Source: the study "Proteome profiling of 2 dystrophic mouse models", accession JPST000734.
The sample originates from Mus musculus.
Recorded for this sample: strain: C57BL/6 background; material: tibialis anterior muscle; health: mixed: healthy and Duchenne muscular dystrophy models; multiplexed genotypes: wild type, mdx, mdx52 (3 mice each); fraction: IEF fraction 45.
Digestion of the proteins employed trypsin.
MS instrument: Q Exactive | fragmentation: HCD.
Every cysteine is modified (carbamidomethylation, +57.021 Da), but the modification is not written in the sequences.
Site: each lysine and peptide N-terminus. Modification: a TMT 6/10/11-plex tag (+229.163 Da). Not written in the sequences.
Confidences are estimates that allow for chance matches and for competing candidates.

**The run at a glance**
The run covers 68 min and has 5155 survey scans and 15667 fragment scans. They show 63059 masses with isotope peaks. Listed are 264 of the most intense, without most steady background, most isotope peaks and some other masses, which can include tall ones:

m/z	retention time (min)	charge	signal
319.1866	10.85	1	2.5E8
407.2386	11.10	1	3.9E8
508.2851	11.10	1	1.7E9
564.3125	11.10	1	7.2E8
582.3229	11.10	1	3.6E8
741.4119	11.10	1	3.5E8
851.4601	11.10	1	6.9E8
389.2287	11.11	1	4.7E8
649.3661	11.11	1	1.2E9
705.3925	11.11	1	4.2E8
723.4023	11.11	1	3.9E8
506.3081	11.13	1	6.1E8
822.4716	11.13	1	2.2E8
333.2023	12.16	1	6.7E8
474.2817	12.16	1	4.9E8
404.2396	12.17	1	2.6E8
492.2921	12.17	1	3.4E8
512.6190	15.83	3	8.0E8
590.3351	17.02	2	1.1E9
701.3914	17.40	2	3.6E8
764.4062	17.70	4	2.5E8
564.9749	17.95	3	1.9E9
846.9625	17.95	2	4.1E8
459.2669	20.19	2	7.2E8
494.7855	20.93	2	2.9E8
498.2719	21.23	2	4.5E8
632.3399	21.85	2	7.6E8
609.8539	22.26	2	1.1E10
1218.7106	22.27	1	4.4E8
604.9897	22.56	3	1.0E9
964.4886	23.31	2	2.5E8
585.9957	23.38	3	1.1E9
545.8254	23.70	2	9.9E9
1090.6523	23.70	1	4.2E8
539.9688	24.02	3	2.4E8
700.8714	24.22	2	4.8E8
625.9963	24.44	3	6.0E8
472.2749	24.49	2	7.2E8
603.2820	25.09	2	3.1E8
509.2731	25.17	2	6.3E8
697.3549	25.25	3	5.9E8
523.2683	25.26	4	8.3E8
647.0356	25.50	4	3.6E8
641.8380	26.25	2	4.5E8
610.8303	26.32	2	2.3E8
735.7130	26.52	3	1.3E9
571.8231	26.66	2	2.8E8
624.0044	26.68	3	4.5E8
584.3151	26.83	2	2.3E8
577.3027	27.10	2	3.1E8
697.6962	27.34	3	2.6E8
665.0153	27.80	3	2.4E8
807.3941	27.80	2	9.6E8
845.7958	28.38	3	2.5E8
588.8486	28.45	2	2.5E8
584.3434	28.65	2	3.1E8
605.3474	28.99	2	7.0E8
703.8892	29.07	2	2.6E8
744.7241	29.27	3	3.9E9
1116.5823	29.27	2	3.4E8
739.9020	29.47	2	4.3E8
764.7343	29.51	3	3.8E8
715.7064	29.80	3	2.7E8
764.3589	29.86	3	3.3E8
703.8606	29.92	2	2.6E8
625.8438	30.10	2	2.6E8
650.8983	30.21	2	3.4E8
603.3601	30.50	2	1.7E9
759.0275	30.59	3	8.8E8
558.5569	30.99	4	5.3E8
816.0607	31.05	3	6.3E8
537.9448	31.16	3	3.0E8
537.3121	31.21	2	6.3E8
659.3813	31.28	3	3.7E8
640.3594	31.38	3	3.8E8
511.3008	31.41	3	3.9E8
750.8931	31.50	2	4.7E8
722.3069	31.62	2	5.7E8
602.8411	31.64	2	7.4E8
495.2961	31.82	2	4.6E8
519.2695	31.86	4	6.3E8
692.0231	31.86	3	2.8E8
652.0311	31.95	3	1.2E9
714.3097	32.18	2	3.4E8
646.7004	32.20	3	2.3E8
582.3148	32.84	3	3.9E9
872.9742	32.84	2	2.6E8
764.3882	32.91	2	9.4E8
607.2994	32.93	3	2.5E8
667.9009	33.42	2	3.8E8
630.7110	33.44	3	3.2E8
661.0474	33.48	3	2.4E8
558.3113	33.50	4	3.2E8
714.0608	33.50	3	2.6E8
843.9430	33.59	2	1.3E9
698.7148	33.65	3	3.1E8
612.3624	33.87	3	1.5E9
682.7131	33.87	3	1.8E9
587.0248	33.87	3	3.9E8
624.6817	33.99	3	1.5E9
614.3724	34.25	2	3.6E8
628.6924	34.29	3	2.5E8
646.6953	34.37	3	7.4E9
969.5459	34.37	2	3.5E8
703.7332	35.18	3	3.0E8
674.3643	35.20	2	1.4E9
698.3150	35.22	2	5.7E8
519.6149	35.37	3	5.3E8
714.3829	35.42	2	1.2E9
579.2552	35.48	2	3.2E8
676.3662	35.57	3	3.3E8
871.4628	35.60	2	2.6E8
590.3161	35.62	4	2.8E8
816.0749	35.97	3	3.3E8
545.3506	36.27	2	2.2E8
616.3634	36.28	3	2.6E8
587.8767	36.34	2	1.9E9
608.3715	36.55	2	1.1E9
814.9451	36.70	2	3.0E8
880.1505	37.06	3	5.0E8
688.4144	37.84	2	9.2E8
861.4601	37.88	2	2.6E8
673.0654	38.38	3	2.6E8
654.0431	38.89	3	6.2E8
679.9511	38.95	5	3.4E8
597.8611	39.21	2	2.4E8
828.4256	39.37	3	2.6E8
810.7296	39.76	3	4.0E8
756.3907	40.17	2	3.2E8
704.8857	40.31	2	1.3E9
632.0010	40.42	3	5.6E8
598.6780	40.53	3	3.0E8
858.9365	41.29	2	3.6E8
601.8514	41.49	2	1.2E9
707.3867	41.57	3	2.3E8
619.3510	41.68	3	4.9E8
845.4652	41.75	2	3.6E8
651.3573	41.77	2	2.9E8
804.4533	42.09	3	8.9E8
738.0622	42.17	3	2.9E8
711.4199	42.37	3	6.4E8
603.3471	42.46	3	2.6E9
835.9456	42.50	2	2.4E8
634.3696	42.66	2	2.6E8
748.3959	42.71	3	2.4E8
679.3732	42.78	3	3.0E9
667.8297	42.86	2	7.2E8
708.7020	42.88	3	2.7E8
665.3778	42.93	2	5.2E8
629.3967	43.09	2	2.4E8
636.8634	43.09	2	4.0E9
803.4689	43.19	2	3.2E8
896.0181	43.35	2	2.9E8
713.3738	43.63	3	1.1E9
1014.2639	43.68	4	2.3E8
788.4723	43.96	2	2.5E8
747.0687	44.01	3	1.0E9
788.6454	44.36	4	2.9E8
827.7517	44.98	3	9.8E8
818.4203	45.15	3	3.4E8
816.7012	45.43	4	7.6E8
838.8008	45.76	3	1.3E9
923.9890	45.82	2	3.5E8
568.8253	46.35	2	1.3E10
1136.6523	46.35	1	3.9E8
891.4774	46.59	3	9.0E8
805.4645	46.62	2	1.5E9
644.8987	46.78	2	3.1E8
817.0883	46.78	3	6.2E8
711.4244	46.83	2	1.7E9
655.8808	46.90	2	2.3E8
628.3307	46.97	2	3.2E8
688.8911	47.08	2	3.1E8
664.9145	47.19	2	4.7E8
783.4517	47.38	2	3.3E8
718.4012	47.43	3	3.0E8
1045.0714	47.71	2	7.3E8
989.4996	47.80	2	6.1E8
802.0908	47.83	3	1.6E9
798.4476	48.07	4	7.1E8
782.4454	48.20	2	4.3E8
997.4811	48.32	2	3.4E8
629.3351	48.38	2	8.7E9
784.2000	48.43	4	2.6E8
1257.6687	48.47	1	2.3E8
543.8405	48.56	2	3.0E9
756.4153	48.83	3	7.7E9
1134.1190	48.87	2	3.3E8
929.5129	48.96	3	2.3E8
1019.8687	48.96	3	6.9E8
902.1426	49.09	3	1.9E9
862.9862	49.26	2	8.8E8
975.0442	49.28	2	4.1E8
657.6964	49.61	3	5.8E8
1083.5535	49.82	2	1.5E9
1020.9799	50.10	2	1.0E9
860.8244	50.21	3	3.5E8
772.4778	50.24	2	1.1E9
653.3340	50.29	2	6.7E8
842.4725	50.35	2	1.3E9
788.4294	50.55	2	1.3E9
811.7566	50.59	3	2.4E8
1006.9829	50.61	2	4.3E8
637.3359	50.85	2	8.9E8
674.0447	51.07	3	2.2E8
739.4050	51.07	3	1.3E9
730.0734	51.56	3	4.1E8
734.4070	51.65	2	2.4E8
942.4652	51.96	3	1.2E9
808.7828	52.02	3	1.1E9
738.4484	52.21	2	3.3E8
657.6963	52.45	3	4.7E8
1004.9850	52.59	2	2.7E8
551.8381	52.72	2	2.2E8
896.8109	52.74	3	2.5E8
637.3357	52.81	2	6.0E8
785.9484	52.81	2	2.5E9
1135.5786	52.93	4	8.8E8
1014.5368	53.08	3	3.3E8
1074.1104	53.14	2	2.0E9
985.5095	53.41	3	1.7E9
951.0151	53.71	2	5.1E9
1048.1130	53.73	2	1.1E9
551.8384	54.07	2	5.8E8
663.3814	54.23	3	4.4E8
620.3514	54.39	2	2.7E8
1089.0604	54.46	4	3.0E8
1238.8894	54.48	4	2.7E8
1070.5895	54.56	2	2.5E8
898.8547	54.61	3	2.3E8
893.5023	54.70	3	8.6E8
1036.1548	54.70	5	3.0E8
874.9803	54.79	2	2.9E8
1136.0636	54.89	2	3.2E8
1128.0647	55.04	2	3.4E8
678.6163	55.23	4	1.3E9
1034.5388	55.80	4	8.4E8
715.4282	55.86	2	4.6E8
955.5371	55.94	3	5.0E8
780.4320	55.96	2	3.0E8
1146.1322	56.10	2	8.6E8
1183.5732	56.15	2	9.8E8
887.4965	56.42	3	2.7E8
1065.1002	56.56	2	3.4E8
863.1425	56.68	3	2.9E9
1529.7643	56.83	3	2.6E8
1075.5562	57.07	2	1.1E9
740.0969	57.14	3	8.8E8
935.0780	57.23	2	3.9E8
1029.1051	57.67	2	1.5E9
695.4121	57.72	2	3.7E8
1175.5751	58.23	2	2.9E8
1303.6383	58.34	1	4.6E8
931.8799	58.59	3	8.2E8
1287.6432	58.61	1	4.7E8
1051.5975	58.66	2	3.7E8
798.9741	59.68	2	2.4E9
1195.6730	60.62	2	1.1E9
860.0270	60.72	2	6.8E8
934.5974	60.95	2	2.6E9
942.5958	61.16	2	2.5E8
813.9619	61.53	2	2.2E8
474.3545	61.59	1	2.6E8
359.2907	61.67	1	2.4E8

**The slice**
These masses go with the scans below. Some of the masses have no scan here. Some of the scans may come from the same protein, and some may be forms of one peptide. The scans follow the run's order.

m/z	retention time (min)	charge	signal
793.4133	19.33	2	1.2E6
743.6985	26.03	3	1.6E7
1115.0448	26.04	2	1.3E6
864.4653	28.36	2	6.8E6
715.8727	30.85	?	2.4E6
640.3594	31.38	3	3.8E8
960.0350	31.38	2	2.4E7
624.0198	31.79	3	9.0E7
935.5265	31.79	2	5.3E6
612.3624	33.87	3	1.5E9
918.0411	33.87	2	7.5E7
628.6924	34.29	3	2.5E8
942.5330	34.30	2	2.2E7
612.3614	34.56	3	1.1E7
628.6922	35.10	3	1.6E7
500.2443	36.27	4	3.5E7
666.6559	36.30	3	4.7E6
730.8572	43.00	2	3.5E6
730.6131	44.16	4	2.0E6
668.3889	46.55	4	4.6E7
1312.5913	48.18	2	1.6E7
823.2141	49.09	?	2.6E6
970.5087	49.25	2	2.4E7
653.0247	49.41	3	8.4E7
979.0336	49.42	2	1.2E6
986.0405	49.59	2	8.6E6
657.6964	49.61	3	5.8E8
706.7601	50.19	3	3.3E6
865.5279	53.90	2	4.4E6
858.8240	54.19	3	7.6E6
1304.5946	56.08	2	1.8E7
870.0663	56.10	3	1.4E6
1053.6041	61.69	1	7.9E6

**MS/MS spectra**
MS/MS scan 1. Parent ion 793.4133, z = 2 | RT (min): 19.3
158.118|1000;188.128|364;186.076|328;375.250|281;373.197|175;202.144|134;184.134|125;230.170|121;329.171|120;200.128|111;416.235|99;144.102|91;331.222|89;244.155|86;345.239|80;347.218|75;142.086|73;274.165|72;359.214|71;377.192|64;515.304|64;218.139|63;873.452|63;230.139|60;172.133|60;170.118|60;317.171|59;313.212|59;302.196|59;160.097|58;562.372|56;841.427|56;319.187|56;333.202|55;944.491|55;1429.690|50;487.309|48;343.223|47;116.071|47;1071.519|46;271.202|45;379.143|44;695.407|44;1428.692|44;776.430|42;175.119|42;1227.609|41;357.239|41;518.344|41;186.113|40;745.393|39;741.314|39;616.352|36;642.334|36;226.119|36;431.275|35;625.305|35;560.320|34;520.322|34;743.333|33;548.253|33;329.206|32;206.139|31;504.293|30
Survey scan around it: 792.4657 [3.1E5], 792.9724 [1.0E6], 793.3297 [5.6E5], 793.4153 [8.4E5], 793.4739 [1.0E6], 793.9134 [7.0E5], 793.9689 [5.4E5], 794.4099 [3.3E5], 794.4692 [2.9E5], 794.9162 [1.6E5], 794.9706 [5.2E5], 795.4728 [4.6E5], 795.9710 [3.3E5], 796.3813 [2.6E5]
Explained peaks: y1 175.119; cleaved tag 230.170; a1 331.222; b1 359.214; b2 416.235; a3 487.309; b3 515.304; b4 616.352; y6-NH3 625.305; y6 642.334; b5 745.393; y9 841.427; b7 873.452; b8 944.491; y11 1071.519; y13 1227.609
Best candidate: EGVTEAGAPQGGQR - confident

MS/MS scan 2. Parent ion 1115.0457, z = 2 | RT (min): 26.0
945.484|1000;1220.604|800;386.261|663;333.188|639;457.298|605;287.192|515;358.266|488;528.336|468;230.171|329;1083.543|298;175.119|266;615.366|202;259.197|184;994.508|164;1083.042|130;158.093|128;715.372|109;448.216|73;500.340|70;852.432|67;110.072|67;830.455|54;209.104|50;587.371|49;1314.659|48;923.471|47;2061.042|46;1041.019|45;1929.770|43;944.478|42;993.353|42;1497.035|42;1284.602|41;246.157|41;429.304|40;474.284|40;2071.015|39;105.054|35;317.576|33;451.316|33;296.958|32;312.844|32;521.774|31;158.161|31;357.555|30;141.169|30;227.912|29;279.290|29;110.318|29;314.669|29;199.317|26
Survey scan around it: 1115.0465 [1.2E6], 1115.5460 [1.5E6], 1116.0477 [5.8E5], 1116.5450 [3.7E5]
Explained peaks: imm(H) 110.072; y1-NH3 158.093; y1 175.119; internal AH 209.104; cleaved tag 230.171; y2 246.157; a1 259.197; b1 287.192; y3 333.188; a2 358.266; b2 386.261; a3 429.304; y4 448.216; b3 457.298; a4 500.340; b4 528.336; a5 587.371; b5 615.366; y7-CH4SO 715.372; b7 830.455; y8-CH4SO 852.432; y9-CH4SO 923.471; b8 945.484; y10-CH4SO 994.508; parent-CH4SO++ 1083.042; parent-CH4SO++ M+1 1083.543; y12-CH4SO 1220.604; y12 1284.602
Best candidate: GVAASTNDPEAAHAM[+15.9949]LDSAR - confident

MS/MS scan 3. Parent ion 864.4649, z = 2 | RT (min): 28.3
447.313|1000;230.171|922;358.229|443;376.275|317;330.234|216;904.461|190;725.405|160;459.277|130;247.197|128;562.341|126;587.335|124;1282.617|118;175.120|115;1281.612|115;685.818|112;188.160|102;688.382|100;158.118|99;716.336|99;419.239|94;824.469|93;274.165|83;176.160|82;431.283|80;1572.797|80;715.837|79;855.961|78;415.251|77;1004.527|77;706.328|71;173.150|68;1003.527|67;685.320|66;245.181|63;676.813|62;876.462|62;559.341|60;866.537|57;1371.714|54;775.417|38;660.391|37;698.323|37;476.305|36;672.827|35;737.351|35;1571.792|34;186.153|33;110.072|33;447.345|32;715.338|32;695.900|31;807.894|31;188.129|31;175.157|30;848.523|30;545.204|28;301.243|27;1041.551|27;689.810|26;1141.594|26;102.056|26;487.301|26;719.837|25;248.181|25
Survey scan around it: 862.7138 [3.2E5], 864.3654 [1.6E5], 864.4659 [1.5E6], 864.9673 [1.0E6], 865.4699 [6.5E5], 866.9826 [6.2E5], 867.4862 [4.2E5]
Explained peaks: imm(E) 102.056; cleaved tag 230.171; a1 330.234; b1 358.229; y1 376.275; a2 431.283; y2 447.313; b2 459.277; a3 559.341; y3 562.341; b3 587.335; a4 660.391; b4 688.382; y4 725.405; b5 775.417; y5 824.469; a6 876.462; b6 904.461; b7 1003.527; b7 M+1 1004.527; y8 1141.594; b9 1281.612; b9 M+1 1282.617
Best candidate: QTQTSEVYDAK - confident

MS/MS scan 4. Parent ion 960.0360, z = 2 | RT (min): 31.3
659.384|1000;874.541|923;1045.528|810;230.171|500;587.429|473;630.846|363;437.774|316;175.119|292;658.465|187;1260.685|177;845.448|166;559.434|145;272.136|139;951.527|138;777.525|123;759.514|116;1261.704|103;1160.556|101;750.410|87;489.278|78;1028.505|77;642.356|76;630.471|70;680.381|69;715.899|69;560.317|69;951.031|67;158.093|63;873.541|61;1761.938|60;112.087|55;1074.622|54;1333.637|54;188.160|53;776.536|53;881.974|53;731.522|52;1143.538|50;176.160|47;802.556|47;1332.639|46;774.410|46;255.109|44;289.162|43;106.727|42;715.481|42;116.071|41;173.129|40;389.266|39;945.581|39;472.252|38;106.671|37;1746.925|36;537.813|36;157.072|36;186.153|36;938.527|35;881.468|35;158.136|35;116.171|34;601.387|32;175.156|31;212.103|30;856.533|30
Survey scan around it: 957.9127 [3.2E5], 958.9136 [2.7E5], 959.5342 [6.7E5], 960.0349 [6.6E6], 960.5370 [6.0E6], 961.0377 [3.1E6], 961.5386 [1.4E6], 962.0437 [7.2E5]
Explained peaks: imm(R-NH3) 112.087; y1-NH3 158.093; y1 175.119; cleaved tag 230.171; y2-NH3 272.136; y2 289.162; y4-NH3 472.252; y4 489.278; a1 559.434; y5 560.317; b1 587.429; a2 630.471; b8++ 630.846; y6-NH3 642.356; b2 658.465; y6 659.384; b9++ 680.381; b10++ 715.899; a3 731.522; b11-H2O++ 750.410; b3 759.514; y7 774.410; y8 845.448; b4-H2O 856.533; b4 874.541; b5 945.581; parent-H2O++ 951.031; parent-NH3++ 951.527; y10-NH3 1028.505; y10 1045.528; b6 1074.622; y11-NH3 1143.538; y11 1160.556; b8 1260.685; y13 1332.639; y13 M+1 1333.637
Best candidate: KATDAEADVASLNR - confident

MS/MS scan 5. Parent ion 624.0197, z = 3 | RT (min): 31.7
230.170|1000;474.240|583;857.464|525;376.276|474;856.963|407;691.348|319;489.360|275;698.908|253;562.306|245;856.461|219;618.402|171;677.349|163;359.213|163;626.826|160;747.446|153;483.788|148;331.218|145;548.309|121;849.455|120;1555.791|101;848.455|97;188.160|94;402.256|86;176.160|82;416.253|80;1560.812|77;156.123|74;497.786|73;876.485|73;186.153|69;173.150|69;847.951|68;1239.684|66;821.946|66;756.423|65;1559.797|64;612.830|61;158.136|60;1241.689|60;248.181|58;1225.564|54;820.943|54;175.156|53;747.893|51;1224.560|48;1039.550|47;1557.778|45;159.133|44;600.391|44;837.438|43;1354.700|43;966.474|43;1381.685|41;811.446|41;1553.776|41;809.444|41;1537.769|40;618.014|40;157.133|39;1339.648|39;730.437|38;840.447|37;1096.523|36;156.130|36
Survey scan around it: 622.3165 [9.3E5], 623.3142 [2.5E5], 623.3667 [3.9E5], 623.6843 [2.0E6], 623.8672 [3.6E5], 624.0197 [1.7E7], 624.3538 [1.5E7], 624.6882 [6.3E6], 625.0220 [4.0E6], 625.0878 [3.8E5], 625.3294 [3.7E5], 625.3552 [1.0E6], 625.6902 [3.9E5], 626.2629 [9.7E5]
Explained peaks: cleaved tag 230.170; a1 331.218; b1 359.213; y1 376.276; b3++ 416.253; b2 474.240; y2 489.360; b4++ 497.786; b5++ 562.306; y3-H2O 600.391; parent-H2O+++ 618.014; y3 618.402; b6++ 626.826; b7++ 691.348; y7++ 698.908; y4 747.446; b8++ 747.893; y8++ 756.423; y5 876.485; y6 1039.550; b7 1381.685
Best candidate: EDKYEEEIK - confident

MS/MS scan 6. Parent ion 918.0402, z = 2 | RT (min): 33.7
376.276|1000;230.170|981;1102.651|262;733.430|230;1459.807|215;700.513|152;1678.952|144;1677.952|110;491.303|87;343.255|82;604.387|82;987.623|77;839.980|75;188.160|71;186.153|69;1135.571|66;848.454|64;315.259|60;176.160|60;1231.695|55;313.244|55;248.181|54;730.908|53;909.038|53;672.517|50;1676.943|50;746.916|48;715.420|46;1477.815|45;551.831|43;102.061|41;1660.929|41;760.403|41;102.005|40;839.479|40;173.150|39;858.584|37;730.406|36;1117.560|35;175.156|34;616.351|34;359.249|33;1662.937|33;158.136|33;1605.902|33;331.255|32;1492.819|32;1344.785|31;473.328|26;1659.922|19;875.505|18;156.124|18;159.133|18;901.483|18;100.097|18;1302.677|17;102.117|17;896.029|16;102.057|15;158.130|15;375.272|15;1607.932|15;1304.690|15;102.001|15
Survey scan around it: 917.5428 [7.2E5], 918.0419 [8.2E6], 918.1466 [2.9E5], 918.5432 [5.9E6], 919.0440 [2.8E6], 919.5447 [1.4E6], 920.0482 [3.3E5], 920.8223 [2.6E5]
Explained peaks: cleaved tag 230.170; a1 315.259; b1 343.255; y1-NH3 359.249; y1 376.276; y2 491.303; b6++ 551.831; y3 604.387; b7++ 616.351; a2 672.517; b2 700.513; y4-H2O 715.420; b9++ 730.406; b9++ M+1 730.908; y4 733.430; y9++ 746.916; y5 848.454; b4 858.584; parent-H2O++ 909.038; b5 987.623; b6 1102.651; y8-H2O 1117.560; y8 1135.571; b7 1231.695; b8 1344.785; b9 1459.807; y9 1492.819
Best candidate: LKGTEDELDK - confident

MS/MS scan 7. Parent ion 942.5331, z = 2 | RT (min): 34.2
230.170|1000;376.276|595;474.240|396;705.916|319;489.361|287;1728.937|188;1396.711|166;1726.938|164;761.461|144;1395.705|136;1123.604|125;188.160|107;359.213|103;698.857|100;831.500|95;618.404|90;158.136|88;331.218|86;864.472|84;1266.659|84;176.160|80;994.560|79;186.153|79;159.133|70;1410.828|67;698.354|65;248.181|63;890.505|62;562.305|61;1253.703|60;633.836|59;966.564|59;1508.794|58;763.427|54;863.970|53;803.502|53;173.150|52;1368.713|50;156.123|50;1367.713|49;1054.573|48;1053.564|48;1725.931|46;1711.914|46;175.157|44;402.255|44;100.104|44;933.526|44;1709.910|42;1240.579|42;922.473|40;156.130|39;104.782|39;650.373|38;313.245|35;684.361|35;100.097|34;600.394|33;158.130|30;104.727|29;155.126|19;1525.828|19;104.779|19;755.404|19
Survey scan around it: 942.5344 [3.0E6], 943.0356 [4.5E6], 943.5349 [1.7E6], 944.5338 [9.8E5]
Against scan 5, this peptide measures about 14.01 Da heavier. Shared peaks include scan 5's b1, b2, b5++, y1, y2 and y3. Shifted by that mass, divided by the ion's charge: scan 5's b6++ to 633.836, b7 to 1395.705, b7++ to 698.354, y4 to 761.461, y5 to 890.505.
Explained peaks: cleaved tag 230.170; a1 331.218; b1 359.213; y1 376.276; b2 474.240; y2 489.361; b5++ 562.305; y3-H2O 600.394; y3 618.404; b6++ 633.836; internal KYE 650.373; b7++ 698.354; b7++ M+1 698.857; y7++ 705.916; y4 761.461; y8++ 763.427; a3 803.502; b3 831.500; y5 890.505; parent-H2O++ 933.526; a4 966.564; b4 994.560; y6 1053.564; y6 M+1 1054.573; b5 1123.604; b6 1266.659; a7 1367.713; a7 M+1 1368.713; b7 1395.705; b7 M+1 1396.711; y7 1410.828; b8 1508.794
Best candidate: EDKYEE[+14.0157]EIK - fairly confident

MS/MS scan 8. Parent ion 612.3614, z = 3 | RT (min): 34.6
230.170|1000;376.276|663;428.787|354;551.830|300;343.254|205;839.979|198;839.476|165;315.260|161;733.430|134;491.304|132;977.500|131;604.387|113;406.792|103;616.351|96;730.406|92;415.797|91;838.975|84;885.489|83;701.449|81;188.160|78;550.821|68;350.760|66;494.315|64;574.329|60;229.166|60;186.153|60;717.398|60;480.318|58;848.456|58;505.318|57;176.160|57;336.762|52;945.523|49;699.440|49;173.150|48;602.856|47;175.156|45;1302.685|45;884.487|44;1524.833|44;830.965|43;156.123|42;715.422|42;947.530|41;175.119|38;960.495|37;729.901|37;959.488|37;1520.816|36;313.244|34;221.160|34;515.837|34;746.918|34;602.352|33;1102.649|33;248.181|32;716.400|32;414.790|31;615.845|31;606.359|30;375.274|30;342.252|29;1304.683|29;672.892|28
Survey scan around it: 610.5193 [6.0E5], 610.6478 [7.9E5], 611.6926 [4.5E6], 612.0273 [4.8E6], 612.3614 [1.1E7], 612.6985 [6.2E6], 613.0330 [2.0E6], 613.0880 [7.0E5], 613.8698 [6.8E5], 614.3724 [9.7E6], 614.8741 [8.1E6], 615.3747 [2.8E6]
Same neutral mass as scan 6, in a different charge state. Shared peaks include that scan's b7++, b9++, y1, y2, y3, y4, y5 and y9++.
Explained peaks: cleaved tag 230.170; a1 315.260; b1 343.254; b2++ 350.760; y1 376.276; y2 491.304; b5++ 494.315; b6++ 551.830; y3 604.387; parent-H2O+++ 606.359; b7++ 616.351; b8++ 672.892; y4-H2O 715.422; y4-NH3 716.400; b9++ 730.406; y4 733.430; y9++ 746.918; y5 848.456; y6-H2O 959.488; y6-H2O M+1 960.495; y6 977.500; b6 1102.649
Best candidate: LKGTEDELDK - fairly confident

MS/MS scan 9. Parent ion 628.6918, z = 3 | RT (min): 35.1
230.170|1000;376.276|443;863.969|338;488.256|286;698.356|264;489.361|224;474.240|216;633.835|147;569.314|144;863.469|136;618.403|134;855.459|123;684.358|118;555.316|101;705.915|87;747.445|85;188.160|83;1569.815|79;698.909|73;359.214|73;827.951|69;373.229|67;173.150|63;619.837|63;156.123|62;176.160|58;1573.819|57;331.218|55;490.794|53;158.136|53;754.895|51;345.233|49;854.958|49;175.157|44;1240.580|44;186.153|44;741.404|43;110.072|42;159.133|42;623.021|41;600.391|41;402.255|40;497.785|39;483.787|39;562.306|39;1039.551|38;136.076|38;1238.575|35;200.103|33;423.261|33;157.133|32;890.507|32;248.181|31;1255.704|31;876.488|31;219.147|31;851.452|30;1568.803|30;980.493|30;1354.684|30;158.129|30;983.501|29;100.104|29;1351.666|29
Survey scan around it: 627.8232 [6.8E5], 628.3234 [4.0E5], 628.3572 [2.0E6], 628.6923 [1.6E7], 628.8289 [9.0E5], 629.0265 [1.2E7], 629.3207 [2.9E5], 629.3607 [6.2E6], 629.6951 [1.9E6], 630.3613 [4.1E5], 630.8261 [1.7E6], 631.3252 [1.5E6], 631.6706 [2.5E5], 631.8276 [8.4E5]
The same neutral mass as scan 7, in a different charge state. A modification may sit on another residue here, which would move the fragments between the two sites. Recurring here: scan 7's b6++, b7++, y1, y2 and y3.
Explained peaks: imm(Y) 136.076; cleaved tag 230.170; a1 345.233; b1 373.229; y1 376.276; b3++ 423.261; b2 488.256; y2 489.361; b5++ 569.314; y3-H2O 600.391; y3 618.403; parent-NH3+++ 623.021; b6++ 633.835; b7++ 698.356; y7++ 698.909; y4 747.445; b8++ 754.895; y5 876.488; y6 1039.551
Best candidate: E[+14.0157]DKYEEEIK - leaning; ED[+14.0157]KYEEEIK - doubtful
Same sequence; the site is what is uncertain.

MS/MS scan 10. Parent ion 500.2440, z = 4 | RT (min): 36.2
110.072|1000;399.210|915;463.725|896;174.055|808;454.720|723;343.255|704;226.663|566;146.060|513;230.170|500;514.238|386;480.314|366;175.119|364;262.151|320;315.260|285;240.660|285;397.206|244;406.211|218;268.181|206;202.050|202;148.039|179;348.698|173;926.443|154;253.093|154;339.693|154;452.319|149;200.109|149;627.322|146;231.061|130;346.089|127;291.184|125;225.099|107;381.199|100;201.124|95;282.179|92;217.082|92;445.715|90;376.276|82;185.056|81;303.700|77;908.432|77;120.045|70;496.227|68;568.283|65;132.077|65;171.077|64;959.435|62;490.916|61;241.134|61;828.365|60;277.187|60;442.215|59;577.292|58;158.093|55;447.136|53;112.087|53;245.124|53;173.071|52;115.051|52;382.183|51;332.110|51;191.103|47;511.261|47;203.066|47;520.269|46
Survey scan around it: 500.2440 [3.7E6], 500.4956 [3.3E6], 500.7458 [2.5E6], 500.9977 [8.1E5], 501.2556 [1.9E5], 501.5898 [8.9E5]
Explained peaks: imm(H) 110.072; imm(R-NH3) 112.087; y1-NH3 158.093; y1 175.119; y3-H2O++ 191.103; y3++ 200.109; internal DD-CO 203.066; internal TD 217.082; internal HS 225.099; cleaved tag 230.170; internal DD 231.061; b2++ 240.660; y2-NH3 245.124; internal DH 253.093; y2 262.151; b3-H2O++ 282.179; b3++ 291.184; a1 315.260; internal TDD 332.110; b4-H2O++ 339.693; b1 343.255; internal DDD 346.089; b4++ 348.698; y3-H2O 381.199; y3-NH3 382.183; b5-H2O++ 397.206; y3 399.210; b5++ 406.211; internal TDDD 447.136; a2 452.319; b6-H2O++ 454.720; b6++ 463.725; b2 480.314; y4-H2O 496.227; b7-H2O++ 511.261; y4 514.238; b7++ 520.269; b8-H2O++ 568.283; b8++ 577.292; y5 627.322; y13++ 828.365; b6-H2O 908.432; b6 926.443; y7 959.435
Best candidate: LHTDDDLNW[+31.9898]LDHSR - fairly confident

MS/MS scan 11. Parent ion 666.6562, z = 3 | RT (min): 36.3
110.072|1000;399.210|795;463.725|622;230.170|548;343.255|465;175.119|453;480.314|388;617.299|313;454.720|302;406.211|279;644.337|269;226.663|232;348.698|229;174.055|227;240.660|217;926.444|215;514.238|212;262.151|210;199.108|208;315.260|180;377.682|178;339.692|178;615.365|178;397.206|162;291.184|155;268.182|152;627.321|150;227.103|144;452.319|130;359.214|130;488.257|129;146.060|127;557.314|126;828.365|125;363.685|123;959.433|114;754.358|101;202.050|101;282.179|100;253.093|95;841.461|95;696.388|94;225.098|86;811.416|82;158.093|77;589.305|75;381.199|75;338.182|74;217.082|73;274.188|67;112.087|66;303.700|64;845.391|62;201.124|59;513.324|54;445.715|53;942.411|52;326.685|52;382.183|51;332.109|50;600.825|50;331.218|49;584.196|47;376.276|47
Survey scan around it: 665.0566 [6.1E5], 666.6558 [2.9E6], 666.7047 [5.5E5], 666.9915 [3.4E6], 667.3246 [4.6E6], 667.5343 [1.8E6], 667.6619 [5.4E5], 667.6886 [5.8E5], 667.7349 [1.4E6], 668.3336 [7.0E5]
Same neutral mass as scan 10, in a different charge state and at about the same time. The peaks in common include that scan's b6++, y1, y2, y3, y4, y5, y7 and y13++.
Explained peaks: imm(H) 110.072; imm(R-NH3) 112.087; y1-NH3 158.093; y1 175.119; internal TD 217.082; internal HS 225.098; cleaved tag 230.170; b2++ 240.660; internal DH 253.093; y2 262.151; b3-H2O++ 282.179; b3++ 291.184; a1 315.260; internal TDD 332.109; b4-H2O++ 339.692; b1 343.255; b4++ 348.698; y3-H2O 381.199; y3-NH3 382.183; b5-H2O++ 397.206; y3 399.210; b5++ 406.211; a2 452.319; b6-H2O++ 454.720; b6++ 463.725; b2 480.314; y4 514.238; y5 627.321; b4 696.388; b5 811.416; y13++ 828.365; y6 845.391; b6 926.444; y7-NH3 942.411; y7 959.433
Best candidate: LHTDDDLNW[+31.9898]LDHSR - fairly confident

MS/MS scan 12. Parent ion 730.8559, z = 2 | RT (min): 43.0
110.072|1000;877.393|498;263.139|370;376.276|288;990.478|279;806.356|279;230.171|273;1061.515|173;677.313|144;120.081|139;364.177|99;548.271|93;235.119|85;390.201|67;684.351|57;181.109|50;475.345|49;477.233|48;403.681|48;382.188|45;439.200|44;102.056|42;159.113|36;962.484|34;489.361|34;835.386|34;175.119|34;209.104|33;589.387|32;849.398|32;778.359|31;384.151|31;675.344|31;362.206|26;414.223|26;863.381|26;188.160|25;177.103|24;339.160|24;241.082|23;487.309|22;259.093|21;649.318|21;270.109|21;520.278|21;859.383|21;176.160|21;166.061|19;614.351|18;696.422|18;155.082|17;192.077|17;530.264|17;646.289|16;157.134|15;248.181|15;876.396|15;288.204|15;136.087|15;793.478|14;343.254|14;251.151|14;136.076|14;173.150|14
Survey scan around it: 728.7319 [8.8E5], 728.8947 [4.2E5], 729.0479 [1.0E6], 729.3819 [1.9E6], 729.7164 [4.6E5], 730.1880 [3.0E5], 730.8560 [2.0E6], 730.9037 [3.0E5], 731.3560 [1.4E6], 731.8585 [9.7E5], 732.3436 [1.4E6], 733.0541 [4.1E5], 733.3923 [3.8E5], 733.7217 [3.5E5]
Explained peaks: imm(E) 102.056; imm(H) 110.072; imm(F) 120.081; internal AH-CO 181.109; internal AH 209.104; cleaved tag 230.171; internal HP 235.119; internal EE-H2O 241.082; internal EE 259.093; y2 263.139; a1 362.206; y3-H2O 382.188; b1 390.201; b2 477.233; a3 520.278; b3-H2O 530.264; b3 548.271; a4 649.318; b4 677.313; a5 778.359; b5 806.356; a6 849.398; b6-H2O 859.383; b6 877.393; a7 962.484; b7 990.478; b8 1061.515
Best candidate: CSAEEALAHPF - confident

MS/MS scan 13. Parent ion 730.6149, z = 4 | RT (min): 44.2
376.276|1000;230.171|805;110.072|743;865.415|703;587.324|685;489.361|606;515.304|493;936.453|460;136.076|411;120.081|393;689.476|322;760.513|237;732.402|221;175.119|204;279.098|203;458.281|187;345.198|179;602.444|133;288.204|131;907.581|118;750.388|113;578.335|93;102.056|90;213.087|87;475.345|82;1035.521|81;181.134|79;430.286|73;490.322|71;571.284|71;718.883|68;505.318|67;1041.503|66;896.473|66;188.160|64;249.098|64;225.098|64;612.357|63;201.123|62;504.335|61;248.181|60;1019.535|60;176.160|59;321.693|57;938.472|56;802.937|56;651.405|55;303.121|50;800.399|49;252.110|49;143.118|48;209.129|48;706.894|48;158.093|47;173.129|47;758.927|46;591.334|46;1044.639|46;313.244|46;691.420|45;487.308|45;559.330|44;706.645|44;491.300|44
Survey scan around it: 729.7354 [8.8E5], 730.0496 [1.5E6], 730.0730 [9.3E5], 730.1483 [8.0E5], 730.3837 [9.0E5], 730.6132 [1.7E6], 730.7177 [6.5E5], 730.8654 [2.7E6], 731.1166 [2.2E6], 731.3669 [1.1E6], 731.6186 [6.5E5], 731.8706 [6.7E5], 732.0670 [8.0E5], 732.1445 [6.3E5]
Explained peaks: imm(E) 102.056; imm(H) 110.072; imm(F) 120.081; imm(Y) 136.076; internal SI-CO 173.129; internal SI 201.123; cleaved tag 230.171; internal HN 252.110; internal YD 279.098; b1 345.198; y1 376.276; a2 430.286; b2 458.281; y2 489.361; a3 559.330; b3 587.324; y3 602.444; y4 689.476; b4 750.388; y5 760.513; b5 865.415; y6 907.581; b6 936.453; b7 1035.521; y7 1044.639
Best candidate: DIEYDAVEGDQHNCHFASILK - confident

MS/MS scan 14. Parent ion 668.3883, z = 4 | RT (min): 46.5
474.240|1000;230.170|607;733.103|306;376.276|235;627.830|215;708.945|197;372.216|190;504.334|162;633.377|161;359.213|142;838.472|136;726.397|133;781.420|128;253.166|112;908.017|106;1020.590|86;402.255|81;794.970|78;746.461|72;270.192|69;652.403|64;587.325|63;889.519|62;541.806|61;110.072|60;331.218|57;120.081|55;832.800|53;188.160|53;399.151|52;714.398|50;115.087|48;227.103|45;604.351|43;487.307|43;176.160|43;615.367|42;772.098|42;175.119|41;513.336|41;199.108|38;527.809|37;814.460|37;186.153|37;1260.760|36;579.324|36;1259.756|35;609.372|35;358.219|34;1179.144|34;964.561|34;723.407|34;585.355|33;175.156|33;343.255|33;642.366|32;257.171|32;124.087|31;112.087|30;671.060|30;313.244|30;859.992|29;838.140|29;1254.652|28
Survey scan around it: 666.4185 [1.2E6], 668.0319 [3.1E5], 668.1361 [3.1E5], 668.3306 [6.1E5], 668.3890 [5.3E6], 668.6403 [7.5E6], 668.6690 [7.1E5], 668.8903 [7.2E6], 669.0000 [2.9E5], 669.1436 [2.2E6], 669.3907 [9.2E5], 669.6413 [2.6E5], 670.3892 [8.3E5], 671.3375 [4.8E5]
Explained peaks: imm(R-NH3) 112.087; internal PE-CO 199.108; internal PE 227.103; cleaved tag 230.170; internal LR 270.192; a1 331.218; b1 359.213; b4++ 372.216; y1 376.276; internal PEGD 399.151; b2 474.240; y2-NH3 487.307; y2 504.334; b7++ 541.806; b3 587.325; y3-H2O 615.367; b9++ 627.830; y3 633.377; b13+++ 642.366; y7++ 652.403; y8++ 708.945; b4-NH3 726.397; y15+++ 733.103; y4 746.461; y10++ 794.970; y5 889.519; y12++ 908.017; y13++ 964.561; b9 1254.652
Best candidate: EDLRLPEGDLGKE[+14.0157]IEQK - fairly confident

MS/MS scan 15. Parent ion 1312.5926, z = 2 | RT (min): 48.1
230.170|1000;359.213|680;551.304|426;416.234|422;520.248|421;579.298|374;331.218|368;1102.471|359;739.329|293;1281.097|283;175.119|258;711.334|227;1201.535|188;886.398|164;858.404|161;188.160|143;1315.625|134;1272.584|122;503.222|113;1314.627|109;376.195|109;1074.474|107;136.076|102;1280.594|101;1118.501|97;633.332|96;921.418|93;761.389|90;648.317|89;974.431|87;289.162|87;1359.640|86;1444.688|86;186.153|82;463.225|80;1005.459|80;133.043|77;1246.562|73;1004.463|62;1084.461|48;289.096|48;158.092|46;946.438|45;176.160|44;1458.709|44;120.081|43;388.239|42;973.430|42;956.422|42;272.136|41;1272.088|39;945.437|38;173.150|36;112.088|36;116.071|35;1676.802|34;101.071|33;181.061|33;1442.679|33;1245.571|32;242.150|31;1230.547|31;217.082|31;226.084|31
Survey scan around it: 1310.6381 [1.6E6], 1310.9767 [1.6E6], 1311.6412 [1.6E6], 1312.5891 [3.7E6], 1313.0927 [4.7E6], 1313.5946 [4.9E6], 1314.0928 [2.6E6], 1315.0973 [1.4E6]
Explained peaks: imm(Q) 101.071; imm(R-NH3) 112.088; imm(F) 120.081; imm(C(cam)) 133.043; imm(Y) 136.076; y1-NH3 158.092; y1 175.119; internal SE 217.082; cleaved tag 230.170; internal LQ 242.150; y2-NH3 272.136; internal CQ 289.096; y2 289.162; a1 331.218; b1 359.213; y3 376.195; a2 388.239; b2 416.234; y4 463.225; y5-NH3 503.222; y5 520.248; a3 551.304; b3 579.298; y6 633.332; a4 711.334; b4 739.329; y7 761.389; a5 858.404; b5 886.398; y8 921.418; a6 945.437; a6 M+1 946.438; b6 973.430; y9-CH4SO 1004.463; a7 1074.474; b7-H2O 1084.461; b7 1102.471; y10-CH4SO 1118.501; b8 1201.535; y11-CH4SO 1246.562; parent-CH4SO++ 1280.594; parent-CH4SO++ M+1 1281.097; b9 1314.627; b9 M+1 1315.625; y12-CH4SO 1359.640; b10 1442.679; y13-CH4SO 1458.709
Best candidate: EGYCFSEVLQNM[+15.9949]CQIGSSNR - confident

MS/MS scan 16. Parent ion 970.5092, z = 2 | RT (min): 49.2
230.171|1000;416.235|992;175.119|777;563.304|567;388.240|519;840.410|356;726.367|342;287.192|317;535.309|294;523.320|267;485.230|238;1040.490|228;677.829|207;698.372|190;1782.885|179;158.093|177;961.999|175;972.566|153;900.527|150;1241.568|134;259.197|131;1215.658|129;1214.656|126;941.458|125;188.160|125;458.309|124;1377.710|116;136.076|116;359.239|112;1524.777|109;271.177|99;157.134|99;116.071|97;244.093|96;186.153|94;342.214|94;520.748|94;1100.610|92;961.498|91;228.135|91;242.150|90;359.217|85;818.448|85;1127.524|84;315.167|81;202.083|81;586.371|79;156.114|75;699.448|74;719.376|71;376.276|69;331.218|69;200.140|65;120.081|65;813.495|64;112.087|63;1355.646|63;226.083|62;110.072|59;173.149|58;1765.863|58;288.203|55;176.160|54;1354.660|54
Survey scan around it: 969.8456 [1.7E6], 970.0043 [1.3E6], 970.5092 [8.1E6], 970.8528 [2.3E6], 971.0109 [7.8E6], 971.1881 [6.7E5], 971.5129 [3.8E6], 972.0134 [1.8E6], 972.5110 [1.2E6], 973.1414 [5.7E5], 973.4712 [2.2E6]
Explained peaks: imm(R-NH3) 112.087; imm(F) 120.081; imm(Y) 136.076; y1-NH3 158.093; y1 175.119; internal NL-CO 200.140; internal SN 202.083; internal NE-H2O 226.083; internal NL 228.135; cleaved tag 230.171; internal LQ 242.150; internal NE 244.093; a1 259.197; y2-NH3 271.177; b1 287.192; y2 288.203; internal SNL 315.167; y3-NH3 342.214; y3 359.239; a2 388.240; b2 416.235; y4 458.309; a3 535.309; b3 563.304; y5 586.371; a4 698.372; y6 699.448; b4 726.367; y7 813.495; b5 840.410; y8 900.527; parent-H2O++ 961.498; parent-NH3++ 961.999; b7 1040.490; y10 1100.610; b8 1127.524; y11 1214.656; y11 M+1 1215.658; b9 1241.568; b10 1354.660; y12 1377.710; y13 1524.777
Best candidate: GEFYNEASNLQVAIR - confident

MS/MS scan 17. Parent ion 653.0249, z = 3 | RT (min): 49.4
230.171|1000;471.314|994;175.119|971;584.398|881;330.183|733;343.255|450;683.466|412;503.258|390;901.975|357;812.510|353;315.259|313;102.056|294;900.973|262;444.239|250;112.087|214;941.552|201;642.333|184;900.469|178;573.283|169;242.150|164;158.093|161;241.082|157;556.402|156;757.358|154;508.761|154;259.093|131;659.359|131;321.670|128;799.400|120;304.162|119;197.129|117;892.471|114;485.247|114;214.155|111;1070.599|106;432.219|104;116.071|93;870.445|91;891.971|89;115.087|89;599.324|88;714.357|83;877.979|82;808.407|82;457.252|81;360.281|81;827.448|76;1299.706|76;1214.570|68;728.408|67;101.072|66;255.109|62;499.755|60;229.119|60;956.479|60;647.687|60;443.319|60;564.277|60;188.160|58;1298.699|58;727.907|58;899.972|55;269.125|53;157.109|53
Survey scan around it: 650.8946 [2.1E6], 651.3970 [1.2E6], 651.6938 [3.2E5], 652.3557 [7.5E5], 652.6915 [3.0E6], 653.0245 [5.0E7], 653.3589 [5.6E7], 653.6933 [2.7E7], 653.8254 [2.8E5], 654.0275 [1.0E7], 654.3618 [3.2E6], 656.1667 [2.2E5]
Explained peaks: imm(Q) 101.072; imm(E) 102.056; imm(R-NH3) 112.087; y1-H2O 157.109; y1-NH3 158.093; y1 175.119; internal QL-CO 214.155; internal VE 229.119; cleaved tag 230.171; internal EE-H2O 241.082; internal QL 242.150; internal EE 259.093; y2 304.162; a1 315.259; y5-NH3++ 321.670; y5++ 330.183; b1 343.255; y3 432.219; a2 443.319; y7++ 444.239; b2 471.314; y4-H2O 485.247; y8-H2O++ 499.755; y4 503.258; y8++ 508.761; a3 556.402; y9-H2O++ 564.277; y9++ 573.283; b3 584.398; y5-NH3 642.333; y5 659.359; b4 683.466; b10++ 727.907; b10++ M+1 728.408; y6-NH3 757.358; y13-NH3++ 799.400; b5 812.510; b12++ 827.448; y7-NH3 870.445; b13++ 891.971; b13++ M+1 892.471; b6 941.552; b7 1070.599; b9 1298.699; b9 M+1 1299.706
Best candidate: IQLVEEELDRAQER - confident

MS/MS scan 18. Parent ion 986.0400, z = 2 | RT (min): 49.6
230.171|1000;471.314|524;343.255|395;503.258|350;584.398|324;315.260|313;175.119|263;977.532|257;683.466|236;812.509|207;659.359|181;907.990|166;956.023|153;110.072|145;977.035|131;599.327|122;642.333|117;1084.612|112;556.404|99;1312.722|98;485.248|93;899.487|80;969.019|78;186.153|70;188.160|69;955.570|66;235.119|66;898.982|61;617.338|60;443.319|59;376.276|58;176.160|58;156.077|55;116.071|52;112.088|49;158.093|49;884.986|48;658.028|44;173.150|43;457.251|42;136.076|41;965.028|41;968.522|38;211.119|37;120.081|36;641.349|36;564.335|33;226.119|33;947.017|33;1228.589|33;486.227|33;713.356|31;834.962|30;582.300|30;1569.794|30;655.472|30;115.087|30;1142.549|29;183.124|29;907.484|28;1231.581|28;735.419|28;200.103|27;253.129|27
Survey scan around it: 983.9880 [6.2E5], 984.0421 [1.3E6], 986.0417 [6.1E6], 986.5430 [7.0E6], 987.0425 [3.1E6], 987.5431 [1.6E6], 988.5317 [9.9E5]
Compared with scan 17, this peptide measures about 14.01 Da heavier. Shared peaks include that scan's b1, b2, b3, b4, b5, y1, y4 and y5. Shifted by that mass, divided by the ion's charge: that scan's b6 to 955.570, b7 to 1084.612, b9 to 1312.722, b13++ to 898.982.
Explained peaks: imm(R-NH3) 112.088; y1-NH3 158.093; y1 175.119; internal AQ 200.103; cleaved tag 230.171; a1 315.260; b1 343.255; a2 443.319; b2 471.314; y4-H2O 485.248; y4-NH3 486.227; y4 503.258; a3 556.404; b3 584.398; y5-H2O 641.349; y5-NH3 642.333; a4 655.472; y5 659.359; b4 683.466; b5 812.509; b13++ 898.982; b13++ M+1 899.487; b6 955.570; parent-H2O++ 977.035; parent-NH3++ 977.532; b7 1084.612; y9-NH3 1142.549; b9 1312.722
Best candidate: IQLVEE[+14.0157]ELDRAQER - fairly confident

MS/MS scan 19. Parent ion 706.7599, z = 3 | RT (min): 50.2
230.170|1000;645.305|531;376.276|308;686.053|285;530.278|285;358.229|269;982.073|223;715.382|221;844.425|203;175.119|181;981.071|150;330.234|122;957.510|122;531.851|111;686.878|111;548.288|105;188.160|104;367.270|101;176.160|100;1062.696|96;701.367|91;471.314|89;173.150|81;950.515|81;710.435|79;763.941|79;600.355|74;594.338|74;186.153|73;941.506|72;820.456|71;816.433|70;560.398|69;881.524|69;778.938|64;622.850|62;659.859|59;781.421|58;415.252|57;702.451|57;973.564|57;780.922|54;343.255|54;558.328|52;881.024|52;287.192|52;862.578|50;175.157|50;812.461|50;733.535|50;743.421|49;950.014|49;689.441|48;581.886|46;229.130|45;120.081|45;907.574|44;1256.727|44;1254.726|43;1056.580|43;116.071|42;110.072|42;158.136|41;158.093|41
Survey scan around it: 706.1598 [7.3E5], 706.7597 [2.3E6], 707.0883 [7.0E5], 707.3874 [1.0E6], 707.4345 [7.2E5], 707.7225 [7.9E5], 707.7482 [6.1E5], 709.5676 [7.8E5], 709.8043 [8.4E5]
Explained peaks: cleaved tag 230.170; a1 330.234; b1 358.229; y2++ 367.270; y1 376.276; b2 471.314; y5++ 531.851; b3 600.355; y8++ 702.451; b4 715.382; y2 733.535; a5 816.433; b5 844.425; y3 862.578; y11++ 881.024; y11++ M+1 881.524; b6 957.510; b7 1056.580; y5 1062.696
Best candidate: QLEDELVSLQ[+0.9840]KK - confident

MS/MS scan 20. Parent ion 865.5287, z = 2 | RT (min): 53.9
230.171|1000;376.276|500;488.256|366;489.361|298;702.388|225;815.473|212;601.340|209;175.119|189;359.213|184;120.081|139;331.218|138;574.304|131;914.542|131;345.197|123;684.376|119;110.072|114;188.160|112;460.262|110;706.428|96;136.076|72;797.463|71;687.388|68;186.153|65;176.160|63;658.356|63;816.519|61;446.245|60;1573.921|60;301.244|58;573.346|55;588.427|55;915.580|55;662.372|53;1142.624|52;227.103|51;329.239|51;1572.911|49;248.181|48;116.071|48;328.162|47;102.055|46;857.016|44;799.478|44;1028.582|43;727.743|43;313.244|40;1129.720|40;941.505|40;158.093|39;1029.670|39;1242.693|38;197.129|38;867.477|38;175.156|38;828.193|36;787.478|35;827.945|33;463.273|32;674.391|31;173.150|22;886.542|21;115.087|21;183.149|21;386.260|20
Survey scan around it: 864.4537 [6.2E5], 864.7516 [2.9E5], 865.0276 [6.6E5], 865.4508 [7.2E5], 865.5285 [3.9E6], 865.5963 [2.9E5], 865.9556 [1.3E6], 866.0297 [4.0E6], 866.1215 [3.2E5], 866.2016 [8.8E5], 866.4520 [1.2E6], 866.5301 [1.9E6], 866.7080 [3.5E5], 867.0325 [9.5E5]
Explained peaks: imm(E) 102.055; cleaved tag 230.171; internal VNN 328.162; a1 331.218; b1 359.213; y1 376.276; a2 460.262; b2 488.256; y2 489.361; a3 573.346; y3 588.427; b3 601.340; a4 674.391; b4-H2O 684.376; b4 702.388; a5 787.478; b5-H2O 797.463; b5 815.473; y5 816.519; parent-NH3++ 857.016; a6 886.542; b6 914.542; y6 915.580; b7 1028.582; y8 1129.720; b8 1142.624
Best candidate: EELTLVNNVLK - confident

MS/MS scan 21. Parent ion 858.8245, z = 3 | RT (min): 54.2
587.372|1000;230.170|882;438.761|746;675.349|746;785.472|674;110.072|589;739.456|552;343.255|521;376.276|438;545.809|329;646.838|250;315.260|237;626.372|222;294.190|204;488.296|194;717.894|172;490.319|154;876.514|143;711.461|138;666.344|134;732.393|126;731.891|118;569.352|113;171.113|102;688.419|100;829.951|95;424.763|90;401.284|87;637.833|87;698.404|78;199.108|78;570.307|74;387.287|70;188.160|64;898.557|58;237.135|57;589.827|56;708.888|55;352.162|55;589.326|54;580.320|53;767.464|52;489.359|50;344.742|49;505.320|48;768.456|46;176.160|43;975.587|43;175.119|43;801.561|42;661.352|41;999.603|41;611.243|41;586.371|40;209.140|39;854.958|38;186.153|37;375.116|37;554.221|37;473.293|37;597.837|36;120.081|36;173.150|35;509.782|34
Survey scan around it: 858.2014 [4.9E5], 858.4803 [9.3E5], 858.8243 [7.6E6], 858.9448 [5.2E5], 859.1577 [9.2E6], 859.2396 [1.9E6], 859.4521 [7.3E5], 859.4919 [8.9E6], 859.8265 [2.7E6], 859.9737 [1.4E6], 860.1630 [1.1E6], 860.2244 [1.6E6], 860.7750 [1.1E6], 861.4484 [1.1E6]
Explained peaks: imm(H) 110.072; internal GI 171.113; internal PT 199.108; internal HV-CO 209.140; cleaved tag 230.170; internal HV 237.135; y3++ 294.190; a1 315.260; b1 343.255; internal HVD 352.162; internal DSDG 375.116; y1 376.276; b6++ 438.761; y2-NH3 473.293; b7++ 488.296; y2 490.319; b8++ 545.809; b3 569.352; b9-H2O++ 580.320; y3 587.372; b9++ 589.326; b9++ M+1 589.827; b4 626.372; b10-H2O++ 637.833; b10++ 646.838; b11-H2O++ 666.344; b11++ 675.349; y4 688.419; a5 711.461; b12++ 731.891; b12++ M+1 732.393; b5 739.456; y5-H2O 767.464; y5 785.472; b14-H2O++ 829.951; b6 876.514; y6 898.557; b7 975.587; y7 999.603
Best candidate: IPEGIHVDSDGLITIPTPNK - confident

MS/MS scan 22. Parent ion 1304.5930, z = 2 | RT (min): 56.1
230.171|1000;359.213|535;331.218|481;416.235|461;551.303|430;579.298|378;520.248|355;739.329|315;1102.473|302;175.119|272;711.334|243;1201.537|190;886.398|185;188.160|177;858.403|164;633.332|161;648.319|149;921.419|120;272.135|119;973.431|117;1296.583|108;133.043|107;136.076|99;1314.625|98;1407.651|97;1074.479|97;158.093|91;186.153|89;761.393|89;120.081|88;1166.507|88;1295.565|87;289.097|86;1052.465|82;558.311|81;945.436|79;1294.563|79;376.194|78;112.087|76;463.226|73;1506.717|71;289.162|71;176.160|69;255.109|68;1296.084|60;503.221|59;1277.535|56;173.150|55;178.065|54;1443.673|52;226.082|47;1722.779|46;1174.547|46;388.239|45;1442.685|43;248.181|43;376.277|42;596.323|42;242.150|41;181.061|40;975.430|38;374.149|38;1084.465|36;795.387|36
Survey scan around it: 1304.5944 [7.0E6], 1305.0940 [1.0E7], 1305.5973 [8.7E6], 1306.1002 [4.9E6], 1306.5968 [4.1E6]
Compared with scan 15, the neutral mass is about 16.00 Da lighter. Recurring here: that scan's y1, y2, y3, y4, y5, y6, y7 and y8.
Explained peaks: imm(R-NH3) 112.087; imm(F) 120.081; imm(C(cam)) 133.043; imm(Y) 136.076; y1-NH3 158.093; y1 175.119; cleaved tag 230.171; internal LQ 242.150; y2-NH3 272.135; internal CQ 289.097; y2 289.162; a1 331.218; b1 359.213; internal QNM 374.149; y3 376.194; a2 388.239; b2 416.235; y4 463.226; y5-NH3 503.221; y5 520.248; a3 551.303; b3 579.298; y6 633.332; a4 711.334; b4 739.329; y7 761.393; a5 858.403; b5 886.398; y8 921.419; a6 945.436; b6 973.431; y9 1052.465; a7 1074.479; b7-H2O 1084.465; b7 1102.473; y10 1166.507; b8 1201.537; y11-NH3 1277.535; y11 1294.563; y11 M+1 1295.565; parent-NH3++ 1296.084; parent-NH3++ M+1 1296.583; b9 1314.625; y12 1407.651; b10 1442.685; y13 1506.717; y15 1722.779
Best candidate: EGYCFSEVLQNMCQIGSSNR - confident

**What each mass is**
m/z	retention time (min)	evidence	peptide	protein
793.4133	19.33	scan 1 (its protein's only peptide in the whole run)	EGVTEAGAPQGGQR	Arfip1 (rests on one peptide)
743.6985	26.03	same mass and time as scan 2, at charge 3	GVAASTNDPEAAHAM[+15.9949]LDSAR	Tln2
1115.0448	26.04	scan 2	GVAASTNDPEAAHAM[+15.9949]LDSAR	Tln2
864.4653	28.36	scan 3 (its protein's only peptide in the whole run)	QTQTSEVYDAK	Pcm1 (rests on one peptide)
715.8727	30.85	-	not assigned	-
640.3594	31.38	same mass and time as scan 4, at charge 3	KATDAEADVASLNR	Tpm1 (or a close relative)
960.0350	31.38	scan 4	KATDAEADVASLNR	Tpm1 (or a close relative)
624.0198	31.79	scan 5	EDKYEEEIK	Tpm1 (or a close relative)
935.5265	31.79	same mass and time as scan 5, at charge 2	EDKYEEEIK	Tpm1 (or a close relative)
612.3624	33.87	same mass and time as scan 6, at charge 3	LKGTEDELDK	Tpm1 (or a close relative)
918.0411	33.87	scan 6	LKGTEDELDK	Tpm1 (or a close relative)
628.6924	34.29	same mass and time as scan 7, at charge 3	EDKYEE[+14.0157]EIK	Tpm1 (or a close relative)
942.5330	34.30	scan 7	EDKYEE[+14.0157]EIK	Tpm1 (or a close relative)
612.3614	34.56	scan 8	LKGTEDELDK	Tpm1 (or a close relative)
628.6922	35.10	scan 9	E[+14.0157]DKYEEEIK (site uncertain)	Tpm1 (or a close relative)
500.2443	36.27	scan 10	LHTDDDLNW[+31.9898]LDHSR	Tln2
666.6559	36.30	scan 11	LHTDDDLNW[+31.9898]LDHSR	Tln2
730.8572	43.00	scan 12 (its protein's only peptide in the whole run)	CSAEEALAHPF	Phkg1 (rests on one peptide)
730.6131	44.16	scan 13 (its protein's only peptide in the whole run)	DIEYDAVEGDQHNCHFASILK	Daglb (rests on one peptide)
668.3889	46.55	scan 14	EDLRLPEGDLGKE[+14.0157]IEQK	Eif5a
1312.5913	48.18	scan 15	EGYCFSEVLQNM[+15.9949]CQIGSSNR	Fbn1
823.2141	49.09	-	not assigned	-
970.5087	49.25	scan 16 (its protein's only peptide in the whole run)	GEFYNEASNLQVAIR	Ndufv1 (rests on one peptide)
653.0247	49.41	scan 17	IQLVEEELDRAQER	Tpm1 (or a close relative)
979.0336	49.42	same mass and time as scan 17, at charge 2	IQLVEEELDRAQER	Tpm1 (or a close relative)
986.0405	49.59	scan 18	IQLVEE[+14.0157]ELDRAQER	Tpm1 (or a close relative)
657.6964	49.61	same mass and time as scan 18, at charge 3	IQLVEE[+14.0157]ELDRAQER	Tpm1 (or a close relative)
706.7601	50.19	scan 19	QLEDELVSLQ[+0.9840]KK	Tpm1
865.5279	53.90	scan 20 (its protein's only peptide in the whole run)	EELTLVNNVLK	Phtf2 (rests on one peptide)
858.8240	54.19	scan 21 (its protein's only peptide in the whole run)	IPEGIHVDSDGLITIPTPNK	Efl1 (rests on one peptide)
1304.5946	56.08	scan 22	EGYCFSEVLQNMCQIGSSNR	Fbn1
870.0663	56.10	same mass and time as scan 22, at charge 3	EGYCFSEVLQNMCQIGSSNR	Fbn1
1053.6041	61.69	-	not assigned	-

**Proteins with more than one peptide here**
- Scans 2, 10 and 11: 2 peptides of Talin-2 (Tln2, Q71LX4). These scans cover residues 167-180 and 1140-1159 of its 2375 residues.
- Scans 4, 5, 6, 7, 8, 9, 17, 18 and 19: 5 peptides of Tropomyosin alpha-1 chain (Tpm1, P58771). These scans cover residues 38-59, 77-90, 92-105 and 218-226 of its 284 residues. 4 of the peptides could also come from a close relative.